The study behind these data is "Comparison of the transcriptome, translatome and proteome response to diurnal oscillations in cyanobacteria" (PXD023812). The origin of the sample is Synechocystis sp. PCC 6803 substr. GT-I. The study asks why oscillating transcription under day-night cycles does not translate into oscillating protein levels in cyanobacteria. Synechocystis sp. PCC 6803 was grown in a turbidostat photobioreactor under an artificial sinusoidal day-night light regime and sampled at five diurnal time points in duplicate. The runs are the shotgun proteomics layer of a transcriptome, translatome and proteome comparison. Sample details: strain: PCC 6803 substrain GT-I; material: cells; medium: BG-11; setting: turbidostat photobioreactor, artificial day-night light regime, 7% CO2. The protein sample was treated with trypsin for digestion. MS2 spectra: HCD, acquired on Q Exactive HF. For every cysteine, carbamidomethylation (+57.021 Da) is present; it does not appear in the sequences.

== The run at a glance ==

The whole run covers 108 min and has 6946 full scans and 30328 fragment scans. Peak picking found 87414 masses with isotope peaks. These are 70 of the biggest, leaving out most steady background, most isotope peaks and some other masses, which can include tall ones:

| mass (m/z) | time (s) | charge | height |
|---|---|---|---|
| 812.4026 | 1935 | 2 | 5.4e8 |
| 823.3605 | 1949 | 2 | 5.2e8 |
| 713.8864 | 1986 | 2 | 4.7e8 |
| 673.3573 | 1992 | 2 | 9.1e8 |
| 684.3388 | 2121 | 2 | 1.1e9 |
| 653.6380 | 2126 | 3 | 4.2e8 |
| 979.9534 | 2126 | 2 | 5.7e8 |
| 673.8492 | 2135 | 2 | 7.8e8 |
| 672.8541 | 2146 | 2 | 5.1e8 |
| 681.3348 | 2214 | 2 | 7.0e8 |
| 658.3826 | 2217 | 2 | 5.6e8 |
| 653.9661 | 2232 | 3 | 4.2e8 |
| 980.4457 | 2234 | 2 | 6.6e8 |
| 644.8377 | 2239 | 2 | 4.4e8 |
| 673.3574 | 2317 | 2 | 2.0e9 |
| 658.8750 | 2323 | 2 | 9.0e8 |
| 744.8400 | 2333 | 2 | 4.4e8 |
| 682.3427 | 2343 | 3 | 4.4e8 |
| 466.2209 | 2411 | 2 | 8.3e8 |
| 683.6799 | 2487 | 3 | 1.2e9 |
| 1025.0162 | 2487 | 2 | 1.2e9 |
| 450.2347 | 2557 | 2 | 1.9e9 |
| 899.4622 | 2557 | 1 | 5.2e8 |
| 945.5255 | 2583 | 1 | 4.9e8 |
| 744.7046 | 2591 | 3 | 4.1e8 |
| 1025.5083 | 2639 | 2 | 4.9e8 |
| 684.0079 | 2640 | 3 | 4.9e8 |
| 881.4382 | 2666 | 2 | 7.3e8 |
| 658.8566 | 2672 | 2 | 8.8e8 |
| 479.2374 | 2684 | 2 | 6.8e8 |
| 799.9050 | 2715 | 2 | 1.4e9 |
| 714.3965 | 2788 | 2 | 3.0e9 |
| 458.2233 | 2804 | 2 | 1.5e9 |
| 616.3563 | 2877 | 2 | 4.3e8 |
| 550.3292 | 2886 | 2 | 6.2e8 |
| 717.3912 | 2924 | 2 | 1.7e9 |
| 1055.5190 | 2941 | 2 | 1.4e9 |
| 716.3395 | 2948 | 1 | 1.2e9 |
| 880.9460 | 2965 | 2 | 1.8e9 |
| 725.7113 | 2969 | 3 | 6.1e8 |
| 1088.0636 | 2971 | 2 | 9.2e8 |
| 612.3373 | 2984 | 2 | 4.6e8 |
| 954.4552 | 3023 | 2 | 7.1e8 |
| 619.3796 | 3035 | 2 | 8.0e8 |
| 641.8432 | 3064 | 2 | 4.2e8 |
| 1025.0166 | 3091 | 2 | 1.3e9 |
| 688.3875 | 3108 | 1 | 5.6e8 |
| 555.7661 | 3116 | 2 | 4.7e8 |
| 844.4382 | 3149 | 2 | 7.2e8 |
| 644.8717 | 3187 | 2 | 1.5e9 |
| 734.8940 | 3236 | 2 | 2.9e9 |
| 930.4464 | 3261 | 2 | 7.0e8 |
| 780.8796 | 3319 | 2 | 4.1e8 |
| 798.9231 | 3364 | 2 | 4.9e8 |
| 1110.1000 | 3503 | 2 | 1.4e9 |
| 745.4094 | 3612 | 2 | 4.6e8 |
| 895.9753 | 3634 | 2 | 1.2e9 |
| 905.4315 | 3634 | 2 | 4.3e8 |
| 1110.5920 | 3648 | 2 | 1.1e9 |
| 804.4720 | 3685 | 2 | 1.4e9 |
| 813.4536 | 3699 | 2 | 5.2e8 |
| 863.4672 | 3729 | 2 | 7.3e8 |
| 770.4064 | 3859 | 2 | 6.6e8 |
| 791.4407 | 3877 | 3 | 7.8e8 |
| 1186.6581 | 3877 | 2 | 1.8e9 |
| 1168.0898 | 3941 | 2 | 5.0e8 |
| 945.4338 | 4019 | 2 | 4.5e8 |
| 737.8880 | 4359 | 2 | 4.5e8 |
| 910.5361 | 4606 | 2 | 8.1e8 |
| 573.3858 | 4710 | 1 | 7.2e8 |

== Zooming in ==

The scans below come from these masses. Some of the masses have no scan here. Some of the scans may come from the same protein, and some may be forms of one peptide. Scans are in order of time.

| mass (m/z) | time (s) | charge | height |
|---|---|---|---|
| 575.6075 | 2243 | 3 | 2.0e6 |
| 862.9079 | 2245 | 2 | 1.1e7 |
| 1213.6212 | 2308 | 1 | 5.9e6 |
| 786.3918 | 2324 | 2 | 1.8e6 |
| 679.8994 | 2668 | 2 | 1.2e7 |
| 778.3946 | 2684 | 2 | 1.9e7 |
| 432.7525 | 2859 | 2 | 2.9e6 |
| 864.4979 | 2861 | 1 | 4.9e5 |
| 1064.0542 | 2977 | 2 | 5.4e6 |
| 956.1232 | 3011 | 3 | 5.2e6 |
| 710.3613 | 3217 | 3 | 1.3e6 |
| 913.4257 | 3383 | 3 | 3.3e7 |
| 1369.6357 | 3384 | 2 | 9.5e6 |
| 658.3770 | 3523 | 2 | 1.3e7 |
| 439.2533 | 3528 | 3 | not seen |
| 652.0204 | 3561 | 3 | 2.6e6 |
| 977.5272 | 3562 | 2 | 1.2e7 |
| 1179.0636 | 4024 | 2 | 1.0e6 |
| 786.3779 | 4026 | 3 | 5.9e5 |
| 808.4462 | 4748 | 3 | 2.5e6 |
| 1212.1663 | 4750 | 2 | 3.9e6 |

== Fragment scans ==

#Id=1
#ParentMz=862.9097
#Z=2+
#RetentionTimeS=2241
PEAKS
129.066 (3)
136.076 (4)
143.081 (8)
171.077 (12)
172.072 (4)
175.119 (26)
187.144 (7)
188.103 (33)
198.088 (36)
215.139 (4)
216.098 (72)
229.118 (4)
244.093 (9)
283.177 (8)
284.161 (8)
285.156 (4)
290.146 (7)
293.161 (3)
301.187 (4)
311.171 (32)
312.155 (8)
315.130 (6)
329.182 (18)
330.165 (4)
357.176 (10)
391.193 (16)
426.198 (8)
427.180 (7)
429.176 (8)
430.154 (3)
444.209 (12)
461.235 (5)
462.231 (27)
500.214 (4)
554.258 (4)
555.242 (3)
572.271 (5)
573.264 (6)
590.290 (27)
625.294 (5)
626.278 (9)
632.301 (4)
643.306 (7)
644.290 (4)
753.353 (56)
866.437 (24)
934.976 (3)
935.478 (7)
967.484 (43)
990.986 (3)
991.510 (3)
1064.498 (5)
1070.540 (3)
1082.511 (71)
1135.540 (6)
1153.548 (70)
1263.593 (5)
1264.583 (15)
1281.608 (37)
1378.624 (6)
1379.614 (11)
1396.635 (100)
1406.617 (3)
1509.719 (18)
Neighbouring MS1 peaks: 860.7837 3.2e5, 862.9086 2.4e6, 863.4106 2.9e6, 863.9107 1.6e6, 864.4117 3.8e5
Fragment assignments:
y_1	175.119
y_2	290.146
y_3	391.193
y_4	462.231
y_5	590.290
y_6	753.353
y_7	866.437
y_8	967.484
y_9	1082.511
y_10	1153.548
y_11	1281.608
y_12	1396.635
y_13	1509.719
b_2	216.098
b_3	329.182
b_4	444.209
b_5	572.271
b_6	643.306
b_11	1263.593
y_5-17	573.264
y_9-18	1064.498
y_11-17	1264.583
y_11-18^2+	632.301
y_12-18	1378.624
y_12-17	1379.614
b_2-18	198.088
b_3-18	311.171
b_3-17	312.155
b_4-18	426.198
b_4-17	427.180
b_5-18	554.258
b_5-17	555.242
b_6-18	625.294
b_6-17	626.278
a_2	188.103
a_3	301.187
internal TI-28	187.144
internal TI	215.139
internal ID	229.118
internal DQ	244.093
internal DQA	315.130
internal TID	330.165
internal IDQ	357.176
internal DQAD	430.154
Imm-Y	136.076
Top candidate: NTIDQADTLYQATDR
Confidence: 99%
Next best: none close

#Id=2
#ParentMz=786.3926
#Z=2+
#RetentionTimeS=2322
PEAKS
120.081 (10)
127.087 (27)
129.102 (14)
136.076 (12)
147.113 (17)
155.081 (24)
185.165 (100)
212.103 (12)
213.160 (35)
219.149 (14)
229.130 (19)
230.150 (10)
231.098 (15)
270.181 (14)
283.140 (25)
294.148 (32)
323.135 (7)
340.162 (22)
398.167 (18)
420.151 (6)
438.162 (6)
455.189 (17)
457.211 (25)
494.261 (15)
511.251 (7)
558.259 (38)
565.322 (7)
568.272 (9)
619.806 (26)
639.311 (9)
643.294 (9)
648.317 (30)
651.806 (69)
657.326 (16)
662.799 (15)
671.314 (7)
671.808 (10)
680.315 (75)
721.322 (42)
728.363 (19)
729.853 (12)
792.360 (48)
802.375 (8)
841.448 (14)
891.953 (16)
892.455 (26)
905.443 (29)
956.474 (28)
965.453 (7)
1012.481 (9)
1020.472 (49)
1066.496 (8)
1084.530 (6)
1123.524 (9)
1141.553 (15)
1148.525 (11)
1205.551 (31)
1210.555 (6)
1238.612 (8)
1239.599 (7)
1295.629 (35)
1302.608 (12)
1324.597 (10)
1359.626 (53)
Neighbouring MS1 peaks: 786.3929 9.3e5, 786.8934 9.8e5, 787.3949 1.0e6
Fragment assignments:
y_1	147.113
y_2	294.148
y_3	457.211
y_4	558.259
y_5	721.322
y_6	792.360
y_7	905.443
y_8	1020.472
y_9	1148.525
y_10	1205.551
y_11	1302.608
y_11^2+	651.806
y_12	1359.626
y_12^2+	680.315
y_13^2+	729.853
b_2	213.160
b_3	270.181
y_1-18	129.102
y_2-64	230.150
y_4-64	494.261
y_5-64	657.326
y_6-64	728.363
y_7-64	841.448
y_8-64	956.474
y_9-64	1084.530
y_10-64	1141.553
y_11-64	1238.612
y_11-64^2+	619.806
y_11-17^2+	643.294
y_12-64	1295.629
y_12-64^2+	648.317
y_12-18^2+	671.314
y_12-17^2+	671.808
a_2	185.165
internal GP-28	127.087
internal GP	155.081
internal GPG	212.103
internal PGQ	283.140
internal GPGQ	340.162
internal PGQD	398.167
internal PGQDL	511.251
Imm-Y	136.076
Top candidate: IVGPGQDLAYTYM(+15.99)K
Confidence: 99%
Next best: none close
Looks chimeric with: FVNSGTEACMSVLR/2 at m/z 785.87, with y_8 965.453, y_9 1066.496, y_10 1123.524, y_11 1210.555, y_12 1324.597

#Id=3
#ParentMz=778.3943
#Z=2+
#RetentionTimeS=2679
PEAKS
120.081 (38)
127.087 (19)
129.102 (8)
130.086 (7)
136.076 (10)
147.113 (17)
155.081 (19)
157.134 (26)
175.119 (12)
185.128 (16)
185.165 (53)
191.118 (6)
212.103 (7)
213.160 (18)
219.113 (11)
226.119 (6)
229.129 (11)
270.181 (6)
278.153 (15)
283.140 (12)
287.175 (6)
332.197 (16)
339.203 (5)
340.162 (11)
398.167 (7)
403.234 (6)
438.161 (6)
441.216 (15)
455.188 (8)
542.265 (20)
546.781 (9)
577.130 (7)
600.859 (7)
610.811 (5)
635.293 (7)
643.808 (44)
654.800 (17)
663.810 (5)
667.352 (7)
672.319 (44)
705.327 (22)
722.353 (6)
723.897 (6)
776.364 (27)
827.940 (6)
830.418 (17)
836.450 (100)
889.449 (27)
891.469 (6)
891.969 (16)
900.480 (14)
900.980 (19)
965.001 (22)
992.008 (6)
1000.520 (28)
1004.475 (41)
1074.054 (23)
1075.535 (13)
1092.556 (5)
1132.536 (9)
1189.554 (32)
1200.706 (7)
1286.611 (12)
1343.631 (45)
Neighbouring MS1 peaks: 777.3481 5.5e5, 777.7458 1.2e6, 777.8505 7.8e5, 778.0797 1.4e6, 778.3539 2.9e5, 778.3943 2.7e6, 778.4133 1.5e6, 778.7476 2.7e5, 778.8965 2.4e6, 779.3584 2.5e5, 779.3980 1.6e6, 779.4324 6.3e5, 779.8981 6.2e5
Against scan 2, the neutral mass is about 16.00 Da lighter. Recurring here: scan 2's b_2, b_3 and y_1. Shifted by that mass: that scan's y_2 to 278.153, y_3 to 441.216, y_4 to 542.265, y_5 to 705.327, y_6 to 776.364.
Fragment assignments:
y_1	147.113
y_2	278.153
y_3	441.216
y_4	542.265
y_5	705.327
y_6	776.364
y_7	889.449
y_8	1004.475
y_9	1132.536
y_10	1189.554
y_11	1286.611
y_11^2+	643.808
y_12	1343.631
y_12^2+	672.319
b_2	213.160
b_3	270.181
y_1-18	129.102
y_1-17	130.086
y_11-17^2+	635.293
y_12-17^2+	663.810
a_2	185.165
internal GP-28	127.087
internal GP	155.081
internal LA-28	157.134
internal LA	185.128
internal GPG	212.103
internal PGQ	283.140
internal GPGQ	340.162
internal PGQD	398.167
Imm-Y	136.076
Top candidate: IVGPGQDLAYTYMK
Confidence: 99%
Next best: none close

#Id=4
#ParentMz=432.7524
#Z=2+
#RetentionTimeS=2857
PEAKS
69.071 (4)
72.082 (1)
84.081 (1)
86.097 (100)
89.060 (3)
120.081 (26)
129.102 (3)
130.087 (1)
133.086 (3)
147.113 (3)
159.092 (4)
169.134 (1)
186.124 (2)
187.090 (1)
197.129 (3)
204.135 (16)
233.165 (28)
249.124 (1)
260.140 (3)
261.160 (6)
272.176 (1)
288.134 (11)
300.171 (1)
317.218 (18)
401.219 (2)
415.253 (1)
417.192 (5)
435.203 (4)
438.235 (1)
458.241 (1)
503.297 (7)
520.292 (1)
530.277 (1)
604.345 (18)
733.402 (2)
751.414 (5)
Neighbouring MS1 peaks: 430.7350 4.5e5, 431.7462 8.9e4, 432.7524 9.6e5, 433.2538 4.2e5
Fragment assignments:
y_1	147.113
y_2	204.135
y_3	317.218
y_4	503.297
y_5	604.345
y_6	751.414
b_2	261.160
y_1-18	129.102
y_1-17	130.087
y_2-18	186.124
y_6-18	733.402
b_4-18	530.277
a_2	233.165
internal FT	249.124
internal TW-28	260.140
internal WL-28	272.176
internal TW	288.134
internal WL	300.171
internal TWL	401.219
internal FTW-18	417.192
internal FTW	435.203
internal TWLG	458.241
Imm-K-17	84.081
Imm-L/I	86.097
Imm-F	120.081
Imm-W	159.092
Top candidate: IFTWLGK
Confidence: 99%
Next best: none close

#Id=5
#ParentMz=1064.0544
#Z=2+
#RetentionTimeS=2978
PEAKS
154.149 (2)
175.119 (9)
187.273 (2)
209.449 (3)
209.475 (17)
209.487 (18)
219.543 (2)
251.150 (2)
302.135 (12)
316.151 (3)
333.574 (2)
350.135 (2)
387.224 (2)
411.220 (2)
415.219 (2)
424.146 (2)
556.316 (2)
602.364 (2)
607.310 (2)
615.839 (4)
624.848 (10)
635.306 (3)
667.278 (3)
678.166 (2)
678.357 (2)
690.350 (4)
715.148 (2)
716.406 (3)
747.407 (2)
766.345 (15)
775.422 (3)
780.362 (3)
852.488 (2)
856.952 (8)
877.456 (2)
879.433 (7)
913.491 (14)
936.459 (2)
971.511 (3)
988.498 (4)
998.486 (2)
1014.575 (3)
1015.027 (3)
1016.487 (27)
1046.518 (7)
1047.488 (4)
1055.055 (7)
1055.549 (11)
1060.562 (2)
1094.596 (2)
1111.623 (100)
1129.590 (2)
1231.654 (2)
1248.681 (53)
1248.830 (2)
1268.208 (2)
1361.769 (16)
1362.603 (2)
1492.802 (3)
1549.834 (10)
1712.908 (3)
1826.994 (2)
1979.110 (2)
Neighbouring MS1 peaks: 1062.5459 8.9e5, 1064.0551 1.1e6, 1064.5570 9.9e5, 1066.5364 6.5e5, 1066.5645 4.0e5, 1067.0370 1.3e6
Fragment assignments:
y_1	175.119
y_5	602.364
y_6	716.406
y_9	1014.575
y_10	1111.623
y_10^2+	556.316
y_11	1248.681
y_11^2+	624.848
y_12	1361.769
y_13	1492.802
y_14	1549.834
y_14^2+	775.422
y_15	1712.908
y_15^2+	856.952
y_16^2+	913.491
b_3	302.135
b_4	415.219
b_6	635.306
b_7	766.345
b_8	879.433
b_9	1016.487
y_10-17	1094.596
y_11-17	1231.654
y_11-18^2+	615.839
b_9-18	998.486
a_4	387.224
a_6	607.310
a_9	988.498
precursor-18^2+	1055.055
precursor-17^2+	1055.549
internal IH	251.150
internal SDL	316.151
Top candidate: VSDLYGMIHPNALNNLTVR
Confidence: 99%
Next best: none close

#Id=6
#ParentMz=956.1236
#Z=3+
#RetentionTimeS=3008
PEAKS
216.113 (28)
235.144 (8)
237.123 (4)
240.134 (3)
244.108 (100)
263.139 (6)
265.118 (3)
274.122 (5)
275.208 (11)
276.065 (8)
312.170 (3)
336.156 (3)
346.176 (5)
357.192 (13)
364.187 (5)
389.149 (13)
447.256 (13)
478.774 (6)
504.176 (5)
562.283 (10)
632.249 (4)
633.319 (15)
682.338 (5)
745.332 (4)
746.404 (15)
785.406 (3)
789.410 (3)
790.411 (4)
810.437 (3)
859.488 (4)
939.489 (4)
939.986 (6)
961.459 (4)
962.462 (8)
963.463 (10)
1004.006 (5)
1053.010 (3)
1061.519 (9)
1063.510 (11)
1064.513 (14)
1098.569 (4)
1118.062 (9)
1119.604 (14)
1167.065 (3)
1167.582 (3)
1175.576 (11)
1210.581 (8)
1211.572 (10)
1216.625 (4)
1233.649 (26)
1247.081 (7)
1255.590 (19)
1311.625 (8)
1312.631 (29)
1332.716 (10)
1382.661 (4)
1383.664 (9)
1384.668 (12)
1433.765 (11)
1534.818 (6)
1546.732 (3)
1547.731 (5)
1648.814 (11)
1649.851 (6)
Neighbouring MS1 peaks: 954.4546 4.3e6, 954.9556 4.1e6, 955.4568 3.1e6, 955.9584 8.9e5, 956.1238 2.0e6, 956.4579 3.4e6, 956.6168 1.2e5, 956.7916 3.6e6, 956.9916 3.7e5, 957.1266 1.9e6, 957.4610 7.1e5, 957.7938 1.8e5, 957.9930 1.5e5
Fragment assignments:
y_2	275.208
y_4	447.256
y_5	562.283
y_6	633.319
y_7	746.404
y_8	859.488
y_9^2+	478.774
y_10	1119.604
y_11	1233.649
y_12	1332.716
y_13	1433.765
y_14	1534.818
y_17^2+	939.489
y_18^2+	1004.006
y_19^2+	1061.519
y_20^2+	1118.062
y_21^2+	1175.576
y_22^2+	1255.590
b_2	244.108
b_3	357.192
b_5	632.249
b_6	745.332
y_11-17	1216.625
y_19-17^2+	1053.010
y_21-17^2+	1167.065
y_22-17^2+	1247.081
a_2	216.113
internal IC	274.122
internal CD	276.065
internal ICD	389.149
internal CDID	504.176
y_17^2+ isotope	939.986
Top candidate: GWICDIDETQNTTVNYPILADGDKK
Confidence: 99%
Next best: none close

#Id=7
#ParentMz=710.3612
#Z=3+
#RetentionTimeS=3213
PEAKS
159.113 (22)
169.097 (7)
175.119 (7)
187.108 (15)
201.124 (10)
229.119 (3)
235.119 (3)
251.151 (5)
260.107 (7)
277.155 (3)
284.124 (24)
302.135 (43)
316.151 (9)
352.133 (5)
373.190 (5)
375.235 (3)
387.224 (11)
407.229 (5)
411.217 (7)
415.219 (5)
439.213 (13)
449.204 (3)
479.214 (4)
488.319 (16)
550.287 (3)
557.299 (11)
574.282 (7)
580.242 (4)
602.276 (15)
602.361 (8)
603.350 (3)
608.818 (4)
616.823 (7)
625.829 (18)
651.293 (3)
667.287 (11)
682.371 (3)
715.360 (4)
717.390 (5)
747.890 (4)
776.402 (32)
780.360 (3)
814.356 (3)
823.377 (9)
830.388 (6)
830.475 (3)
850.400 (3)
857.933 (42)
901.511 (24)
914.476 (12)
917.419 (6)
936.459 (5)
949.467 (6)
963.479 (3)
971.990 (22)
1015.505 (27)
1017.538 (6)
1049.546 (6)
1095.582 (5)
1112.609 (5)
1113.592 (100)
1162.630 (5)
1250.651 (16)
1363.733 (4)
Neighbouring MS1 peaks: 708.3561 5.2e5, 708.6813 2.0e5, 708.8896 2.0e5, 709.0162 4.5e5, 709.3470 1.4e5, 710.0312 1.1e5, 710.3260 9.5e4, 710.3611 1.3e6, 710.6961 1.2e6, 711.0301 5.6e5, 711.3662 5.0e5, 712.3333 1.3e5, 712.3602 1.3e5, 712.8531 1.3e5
Relative to scan 5, this peptide measures about 1.97 Da heavier. Shared peaks include that scan's b_3, b_4, y_1 and y_5. Moved by the same mass, divided by the ion's charge: that scan's y_10 to 1113.592, y_10^2+ to 557.299, y_11 to 1250.651, y_11^2+ to 625.829, y_12 to 1363.733.
Fragment assignments:
y_1	175.119
y_3	375.235
y_4	488.319
y_5	602.361
y_6	717.390
y_7	830.475
y_8	901.511
y_10	1113.592
y_10^2+	557.299
y_11	1250.651
y_11^2+	625.829
y_12	1363.733
y_12^2+	682.371
y_13^2+	747.890
y_14^2+	776.402
y_15^2+	857.933
y_16^2+	914.476
y_17^2+	971.990
y_18^2+	1015.505
b_2	187.108
b_3	302.135
b_4	415.219
y_7-17^2+	407.229
y_10-18	1095.582
y_11-18^2+	616.823
y_17-17^2+	963.479
b_2-18	169.097
b_3-18	284.124
a_2	159.113
a_4	387.224
internal TV	201.124
internal DL	229.119
internal HP	235.119
internal IH	251.151
internal LY	277.155
internal SDL	316.151
internal YGM	352.133
internal GMIH	439.213
internal DLYG	449.204
internal SDLY	479.214
Top candidate: VSDLYGMIHPN(+0.98)ALN(+0.98)NLTVR
Confidence: 50%
Next best: VSDLYGMIHPN(+0.98)ALNN(+0.98)LTVR, 45%

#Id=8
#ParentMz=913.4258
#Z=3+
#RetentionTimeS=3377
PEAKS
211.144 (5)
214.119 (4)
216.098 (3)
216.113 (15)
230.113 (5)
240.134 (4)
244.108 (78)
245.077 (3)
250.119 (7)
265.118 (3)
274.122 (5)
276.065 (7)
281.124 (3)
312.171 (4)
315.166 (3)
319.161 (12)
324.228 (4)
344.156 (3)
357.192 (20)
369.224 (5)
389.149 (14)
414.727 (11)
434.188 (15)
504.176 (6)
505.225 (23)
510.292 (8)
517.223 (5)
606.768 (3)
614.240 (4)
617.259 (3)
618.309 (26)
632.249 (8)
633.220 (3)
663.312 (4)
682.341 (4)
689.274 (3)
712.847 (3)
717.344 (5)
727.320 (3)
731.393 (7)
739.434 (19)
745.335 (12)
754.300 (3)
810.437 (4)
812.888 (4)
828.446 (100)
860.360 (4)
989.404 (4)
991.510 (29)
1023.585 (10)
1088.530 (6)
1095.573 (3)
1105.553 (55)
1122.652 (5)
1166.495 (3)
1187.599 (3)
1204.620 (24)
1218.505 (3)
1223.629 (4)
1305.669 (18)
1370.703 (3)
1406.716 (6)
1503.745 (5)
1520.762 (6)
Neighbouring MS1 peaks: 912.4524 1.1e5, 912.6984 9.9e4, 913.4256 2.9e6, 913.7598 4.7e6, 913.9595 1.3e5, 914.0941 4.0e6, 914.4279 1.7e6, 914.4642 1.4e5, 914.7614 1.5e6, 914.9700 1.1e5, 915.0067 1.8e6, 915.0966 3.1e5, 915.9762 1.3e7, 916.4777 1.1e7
Relative to scan 6, this peptide measures about 128.09 Da lighter. Recurring here: scan 6's b_2, b_3, b_5 and b_6. Moved by the same mass: that scan's y_4 to 319.161 (y_3 here), y_5 to 434.188 (y_4 here), y_6 to 505.225 (y_5 here), y_7 to 618.309 (y_6 here), y_8 to 731.393 (y_7 here).
Fragment assignments:
y_3	319.161
y_4	434.188
y_5	505.225
y_6	618.309
y_7	731.393
y_8	828.446
y_8^2+	414.727
y_9	991.510
y_10	1105.553
y_11	1204.620
y_12	1305.669
y_13	1406.716
y_14	1520.762
b_2	244.108
b_3	357.192
b_4	517.223
b_5	632.249
b_6	745.335
b_7	860.360
b_8	989.404
b_10	1218.505
y_8-18	810.437
y_10-17	1088.530
y_11-17	1187.599
y_14-17	1503.745
b_5-18	614.240
b_6-18	727.320
a_2	216.113
a_6	717.344
internal PI	211.144
internal VN	214.119
internal NT	216.098
internal TQ	230.113
internal DE	245.077
internal IC	274.122
internal CD	276.065
internal TVN	315.166
internal PIL	324.228
internal TQN	344.156
internal ICD	389.149
internal CDID	504.176
internal PILAD	510.292
Top candidate: GWICDIDETQNTTVNYPILADGDK
Confidence: 99%
Next best: none close

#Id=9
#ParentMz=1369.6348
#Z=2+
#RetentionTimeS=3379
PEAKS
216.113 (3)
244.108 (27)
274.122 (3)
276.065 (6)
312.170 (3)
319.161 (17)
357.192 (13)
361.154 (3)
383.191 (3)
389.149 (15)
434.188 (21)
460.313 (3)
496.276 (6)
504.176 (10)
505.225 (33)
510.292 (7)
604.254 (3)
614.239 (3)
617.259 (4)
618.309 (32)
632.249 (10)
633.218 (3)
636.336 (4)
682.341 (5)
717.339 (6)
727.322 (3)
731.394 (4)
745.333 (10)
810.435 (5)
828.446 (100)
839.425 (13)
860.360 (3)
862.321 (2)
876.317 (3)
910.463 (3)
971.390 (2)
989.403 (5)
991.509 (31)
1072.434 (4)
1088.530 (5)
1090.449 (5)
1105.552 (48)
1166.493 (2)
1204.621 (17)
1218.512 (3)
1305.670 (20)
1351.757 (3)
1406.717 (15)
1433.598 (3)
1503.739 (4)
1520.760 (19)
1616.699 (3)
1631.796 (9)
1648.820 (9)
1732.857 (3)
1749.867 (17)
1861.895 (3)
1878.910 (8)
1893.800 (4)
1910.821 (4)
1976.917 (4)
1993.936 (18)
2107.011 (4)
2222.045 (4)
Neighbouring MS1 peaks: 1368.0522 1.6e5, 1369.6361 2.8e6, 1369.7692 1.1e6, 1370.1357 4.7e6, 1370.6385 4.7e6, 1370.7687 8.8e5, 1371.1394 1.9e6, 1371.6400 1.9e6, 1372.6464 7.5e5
The same neutral mass as scan 8, at another charge and at about the same time. The peaks in common include scan 8's y_7, y_8, y_9, y_10, y_11, y_12, y_13 and y_14.
Fragment assignments:
y_3	319.161
y_4	434.188
y_5	505.225
y_6	618.309
y_7	731.394
y_8	828.446
y_9	991.509
y_10	1105.552
y_11	1204.621
y_12	1305.670
y_13	1406.717
y_14	1520.760
y_15	1648.820
y_16	1749.867
y_17	1878.910
y_18	1993.936
y_19	2107.011
y_20	2222.045
b_2	244.108
b_3	357.192
b_5	632.249
b_6	745.333
b_7	860.360
b_8	989.403
b_9	1090.449
b_10	1218.512
b_12	1433.598
b_16	1910.821
y_8-18	810.435
y_10-17	1088.530
y_14-17	1503.739
y_15-17	1631.796
y_17-17	1861.895
y_18-17	1976.917
b_5-18	614.239
b_6-18	727.322
b_8-18	971.390
b_9-18	1072.434
b_14-17	1616.699
b_16-17	1893.800
a_2	216.113
a_5	604.254
a_6	717.339
internal IC	274.122
internal CD	276.065
internal ICD	389.149
internal CDID	504.176
internal PILAD	510.292
Top candidate: GWICDIDETQNTTVNYPILADGDK
Confidence: 99%
Next best: none close

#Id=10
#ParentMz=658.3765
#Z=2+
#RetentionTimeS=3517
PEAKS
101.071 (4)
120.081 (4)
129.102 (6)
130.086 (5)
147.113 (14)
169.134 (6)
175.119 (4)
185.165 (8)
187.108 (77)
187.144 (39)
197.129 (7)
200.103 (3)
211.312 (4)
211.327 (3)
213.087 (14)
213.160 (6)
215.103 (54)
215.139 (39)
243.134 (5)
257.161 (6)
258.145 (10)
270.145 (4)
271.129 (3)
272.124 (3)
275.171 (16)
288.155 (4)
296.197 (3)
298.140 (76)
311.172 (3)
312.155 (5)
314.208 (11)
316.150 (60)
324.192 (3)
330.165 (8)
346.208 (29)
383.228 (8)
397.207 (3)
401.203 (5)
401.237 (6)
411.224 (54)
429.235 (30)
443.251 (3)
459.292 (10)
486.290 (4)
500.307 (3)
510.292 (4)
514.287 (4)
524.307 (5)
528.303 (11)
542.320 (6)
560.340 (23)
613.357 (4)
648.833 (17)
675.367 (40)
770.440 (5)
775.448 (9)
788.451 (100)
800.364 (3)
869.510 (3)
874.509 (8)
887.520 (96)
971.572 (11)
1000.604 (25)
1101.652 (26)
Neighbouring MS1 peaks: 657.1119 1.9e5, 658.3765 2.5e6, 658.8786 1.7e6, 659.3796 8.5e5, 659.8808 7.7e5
Fragment assignments:
y_1	147.113
y_2	275.171
y_3	346.208
y_4	459.292
y_5	560.340
y_6	675.367
y_7	788.451
y_8	887.520
y_9	1000.604
y_10	1101.652
b_2	215.103
b_3	316.150
b_4	429.235
b_5	528.303
y_1-18	129.102
y_1-17	130.086
y_2-18	257.161
y_2-17	258.145
y_7-18	770.440
y_8-18	869.510
b_3-18	298.140
b_4-18	411.224
b_5-18	510.292
a_2	187.108
a_3	288.155
a_4	401.237
a_5	500.307
internal LV-28	185.165
internal TL-28	187.144
internal TL-18	197.129
internal AQ	200.103
internal LV	213.160
internal TL	215.139
internal VTL-18	296.197
internal LDT-18	312.155
internal VTL	314.208
internal LDT	330.165
internal DTLA	401.203
internal LDTL	443.251
Imm-Q	101.071
Top candidate: DVTLVLDTLAQK
Confidence: 99%
Next best: none close

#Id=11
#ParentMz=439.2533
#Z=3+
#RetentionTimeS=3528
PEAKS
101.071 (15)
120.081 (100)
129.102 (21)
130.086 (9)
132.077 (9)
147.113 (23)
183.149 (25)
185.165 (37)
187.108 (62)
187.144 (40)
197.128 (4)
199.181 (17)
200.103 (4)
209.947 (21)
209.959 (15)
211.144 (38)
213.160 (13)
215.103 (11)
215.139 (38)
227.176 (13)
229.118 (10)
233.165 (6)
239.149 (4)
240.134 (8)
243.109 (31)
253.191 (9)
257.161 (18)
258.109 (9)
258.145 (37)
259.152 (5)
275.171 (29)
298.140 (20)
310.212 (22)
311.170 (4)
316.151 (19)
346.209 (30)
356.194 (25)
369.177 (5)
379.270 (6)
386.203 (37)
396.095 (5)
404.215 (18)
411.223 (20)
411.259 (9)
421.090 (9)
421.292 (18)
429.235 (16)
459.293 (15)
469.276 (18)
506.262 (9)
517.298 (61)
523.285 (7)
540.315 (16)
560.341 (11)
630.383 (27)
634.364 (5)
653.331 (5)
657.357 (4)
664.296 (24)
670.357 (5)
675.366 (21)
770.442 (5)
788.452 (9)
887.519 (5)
The same neutral mass as scan 10, at another charge and at about the same time. Shared peaks include that scan's y_1, y_2, y_3, y_4, y_5, y_6, y_7 and y_8.
Fragment assignments:
y_1	147.113
y_2	275.171
y_3	346.209
y_4	459.293
y_5	560.341
y_6	675.366
y_7	788.452
y_8	887.519
b_2	215.103
b_3	316.151
b_4	429.235
y_1-18	129.102
y_1-17	130.086
y_2-18	257.161
y_2-17	258.145
y_6-18	657.357
y_7-18	770.442
b_3-18	298.140
b_4-18	411.223
a_2	187.108
Imm-Q	101.071
Top candidate: DVTLVLDTLAQK
Confidence: 99%
Next best: none close

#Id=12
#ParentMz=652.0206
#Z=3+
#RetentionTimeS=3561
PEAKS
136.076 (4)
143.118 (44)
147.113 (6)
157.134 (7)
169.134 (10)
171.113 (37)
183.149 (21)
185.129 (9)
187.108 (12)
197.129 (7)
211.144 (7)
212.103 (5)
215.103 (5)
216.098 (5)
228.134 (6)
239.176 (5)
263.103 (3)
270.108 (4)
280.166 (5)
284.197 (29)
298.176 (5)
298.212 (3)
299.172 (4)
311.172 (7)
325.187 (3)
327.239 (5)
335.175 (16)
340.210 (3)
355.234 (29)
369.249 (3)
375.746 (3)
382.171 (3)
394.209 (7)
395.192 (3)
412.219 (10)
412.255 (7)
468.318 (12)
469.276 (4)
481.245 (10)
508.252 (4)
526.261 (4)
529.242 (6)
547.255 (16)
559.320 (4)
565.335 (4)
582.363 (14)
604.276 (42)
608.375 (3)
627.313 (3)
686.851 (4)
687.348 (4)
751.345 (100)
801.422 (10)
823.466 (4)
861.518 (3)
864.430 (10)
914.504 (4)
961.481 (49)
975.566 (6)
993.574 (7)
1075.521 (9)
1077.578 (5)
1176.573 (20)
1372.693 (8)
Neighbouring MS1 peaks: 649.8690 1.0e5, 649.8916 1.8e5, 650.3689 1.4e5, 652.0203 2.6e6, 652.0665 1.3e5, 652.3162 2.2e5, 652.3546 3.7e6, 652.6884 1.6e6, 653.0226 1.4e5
Fragment assignments:
y_1	147.113
y_3	335.175
y_5	547.255
y_6	604.276
y_7	751.345
y_8	864.430
y_9	961.481
y_9^2+	481.245
y_10	1075.521
y_11	1176.573
y_13	1372.693
y_13^2+	686.851
b_2	171.113
b_3	284.197
b_4	355.234
b_5	468.318
b_6	582.363
b_10	993.574
y_5-18	529.242
b_6-17	565.335
b_9-18	861.518
b_10-18	975.566
a_2	143.118
a_4	327.239
internal LA-28	157.134
internal PV-28	169.134
internal PI-28	183.149
internal LA	185.129
internal PV	197.129
internal PI	211.144
internal NP	212.103
internal TN	216.098
internal IN	228.134
internal GPD	270.108
internal PVT-18	280.166
internal PVT	298.176
internal LAI	298.212
internal AIN	299.172
internal NPV	311.172
internal INP	325.187
internal NPVT	412.219
internal LAIN	412.255
internal PIFGPD	627.313
y_13^2+ isotope	687.348
Top candidate: AVLAINPVTNPIFGPDGMK
Confidence: 99%
Next best: none close

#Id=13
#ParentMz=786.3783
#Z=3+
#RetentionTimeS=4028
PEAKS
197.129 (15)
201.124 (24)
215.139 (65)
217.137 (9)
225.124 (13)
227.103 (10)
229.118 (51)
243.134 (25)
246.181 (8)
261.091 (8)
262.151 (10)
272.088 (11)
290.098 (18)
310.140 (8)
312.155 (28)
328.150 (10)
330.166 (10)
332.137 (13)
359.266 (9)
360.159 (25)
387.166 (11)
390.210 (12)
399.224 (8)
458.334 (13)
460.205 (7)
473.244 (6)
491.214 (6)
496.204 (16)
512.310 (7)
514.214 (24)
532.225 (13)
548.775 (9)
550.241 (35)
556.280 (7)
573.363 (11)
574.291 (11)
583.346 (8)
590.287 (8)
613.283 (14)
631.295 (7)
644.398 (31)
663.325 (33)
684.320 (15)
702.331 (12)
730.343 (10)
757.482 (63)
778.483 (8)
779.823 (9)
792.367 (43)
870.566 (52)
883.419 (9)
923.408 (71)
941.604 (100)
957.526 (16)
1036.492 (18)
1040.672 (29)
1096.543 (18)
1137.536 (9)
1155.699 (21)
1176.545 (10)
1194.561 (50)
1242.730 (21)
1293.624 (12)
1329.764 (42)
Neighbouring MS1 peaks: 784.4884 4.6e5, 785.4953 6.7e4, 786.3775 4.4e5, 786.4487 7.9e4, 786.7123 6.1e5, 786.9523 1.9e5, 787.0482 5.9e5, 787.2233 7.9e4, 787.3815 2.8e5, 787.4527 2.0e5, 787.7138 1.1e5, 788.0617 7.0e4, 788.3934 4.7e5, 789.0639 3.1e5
Fragment assignments:
y_2	262.151
y_3	390.210
y_4	550.241
y_5	663.325
y_6	792.367
y_7	923.408
y_8	1036.492
y_9	1137.536
y_10	1194.561
y_11	1293.624
b_2	229.118
b_3	360.159
b_4	473.244
b_5	574.291
y_4-18	532.225
y_10-18	1176.545
b_5-18	556.280
b_8-18	883.419
a_2	201.124
internal TPE-18	310.140
internal TPE	328.150
internal PETY	491.214
Top candidate: VEMITPETYVGTLMELCQSR
Confidence: 99%
Next best: none close

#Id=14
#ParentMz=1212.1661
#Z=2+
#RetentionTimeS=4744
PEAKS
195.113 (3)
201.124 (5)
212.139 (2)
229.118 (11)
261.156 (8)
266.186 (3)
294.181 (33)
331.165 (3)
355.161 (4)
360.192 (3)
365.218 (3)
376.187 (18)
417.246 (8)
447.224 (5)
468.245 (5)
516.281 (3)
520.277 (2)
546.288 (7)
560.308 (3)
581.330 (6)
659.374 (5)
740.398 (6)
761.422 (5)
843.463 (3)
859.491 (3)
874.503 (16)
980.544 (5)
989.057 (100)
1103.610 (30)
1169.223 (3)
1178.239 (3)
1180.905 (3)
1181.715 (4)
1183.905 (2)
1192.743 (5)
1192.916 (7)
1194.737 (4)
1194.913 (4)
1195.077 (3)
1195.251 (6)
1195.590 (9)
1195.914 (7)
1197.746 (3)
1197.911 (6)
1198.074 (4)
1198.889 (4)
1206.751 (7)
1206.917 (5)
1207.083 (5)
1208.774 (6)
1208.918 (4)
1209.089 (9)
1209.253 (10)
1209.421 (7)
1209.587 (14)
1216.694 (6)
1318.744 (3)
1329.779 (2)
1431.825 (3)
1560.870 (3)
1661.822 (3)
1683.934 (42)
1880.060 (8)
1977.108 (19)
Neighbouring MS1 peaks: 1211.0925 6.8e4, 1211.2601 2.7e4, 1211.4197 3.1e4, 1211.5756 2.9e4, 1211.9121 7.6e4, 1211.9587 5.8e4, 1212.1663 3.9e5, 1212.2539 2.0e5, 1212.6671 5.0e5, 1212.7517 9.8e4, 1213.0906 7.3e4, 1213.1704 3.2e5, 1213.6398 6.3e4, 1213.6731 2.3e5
Fragment assignments:
y_2	261.156
y_4	417.246
y_5	546.288
y_6	659.374
y_8	859.491
y_10	1103.610
y_11	1216.694
y_12	1329.779
y_15	1683.934
y_17	1880.060
y_18	1977.108
y_18^2+	989.057
b_2	229.118
b_3	376.187
b_4	447.224
b_7	740.398
y_18-17^2+	980.544
a_2	201.124
internal PP	195.113
internal PPV	294.181
internal PEQ	355.161
internal APPV	365.218
internal PEQI	468.245
internal PPVPE	520.277
internal PEQII	581.330
Top candidate: DIFAPPVPEQIIPFSLIEGVNK
Confidence: 99%
Next best: none close

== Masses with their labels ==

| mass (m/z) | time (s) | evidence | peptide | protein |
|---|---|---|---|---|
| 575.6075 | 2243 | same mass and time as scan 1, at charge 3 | NTIDQADTLYQATDR | Slr1944 protein (P74506) |
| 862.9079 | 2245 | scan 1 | NTIDQADTLYQATDR | Slr1944 protein (P74506) |
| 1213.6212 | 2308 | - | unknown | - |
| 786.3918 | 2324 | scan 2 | IVGPGQDLAYTYM(+15.99)K | Slr1944 protein (P74506) |
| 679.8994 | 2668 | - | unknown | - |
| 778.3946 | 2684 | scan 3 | IVGPGQDLAYTYMK | Slr1944 protein (P74506) |
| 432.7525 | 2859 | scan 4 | IFTWLGK | Slr1944 protein (P74506) |
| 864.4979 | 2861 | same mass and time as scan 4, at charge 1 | IFTWLGK | Slr1944 protein (P74506) |
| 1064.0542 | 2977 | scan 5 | VSDLYGMIHPNALNNLTVR | Rehydrin (P73348) |
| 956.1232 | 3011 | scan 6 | GWICDIDETQNTTVNYPILADGDKK | Rehydrin (P73348) |
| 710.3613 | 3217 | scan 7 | VSDLYGMIHPN(+0.98)ALN(+0.98)NLTVR (site uncertain) | Rehydrin (P73348) |
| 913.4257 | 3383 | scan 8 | GWICDIDETQNTTVNYPILADGDK | Rehydrin (P73348) |
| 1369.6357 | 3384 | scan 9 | GWICDIDETQNTTVNYPILADGDK | Rehydrin (P73348) |
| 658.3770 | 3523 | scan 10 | DVTLVLDTLAQK | Slr1944 protein (P74506) |
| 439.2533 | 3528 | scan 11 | DVTLVLDTLAQK | Slr1944 protein (P74506) |
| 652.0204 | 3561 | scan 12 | AVLAINPVTNPIFGPDGMK | Slr1944 protein (P74506) |
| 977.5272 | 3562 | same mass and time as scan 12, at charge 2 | AVLAINPVTNPIFGPDGMK | Slr1944 protein (P74506) |
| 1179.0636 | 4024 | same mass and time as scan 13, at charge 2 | VEMITPETYVGTLMELCQSR | lepA |
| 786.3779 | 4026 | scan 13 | VEMITPETYVGTLMELCQSR | lepA |
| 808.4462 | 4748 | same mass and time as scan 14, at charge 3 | DIFAPPVPEQIIPFSLIEGVNK | Slr1944 protein (P74506) |
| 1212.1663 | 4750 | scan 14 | DIFAPPVPEQIIPFSLIEGVNK | Slr1944 protein (P74506) |

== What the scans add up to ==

- Scans 1, 2, 3, 4, 10, 11, 12 and 14: 6 peptides of Slr1944 protein (slr1944, P74506). These scans cover residues 159-180, 299-310, 393-411, 425-446 and 470-483 of its 538 residues.
- Scans 5, 6, 7, 8 and 9: 3 peptides of Rehydrin (slr1198, P73348). These scans cover residues 79-122 of its 211 residues.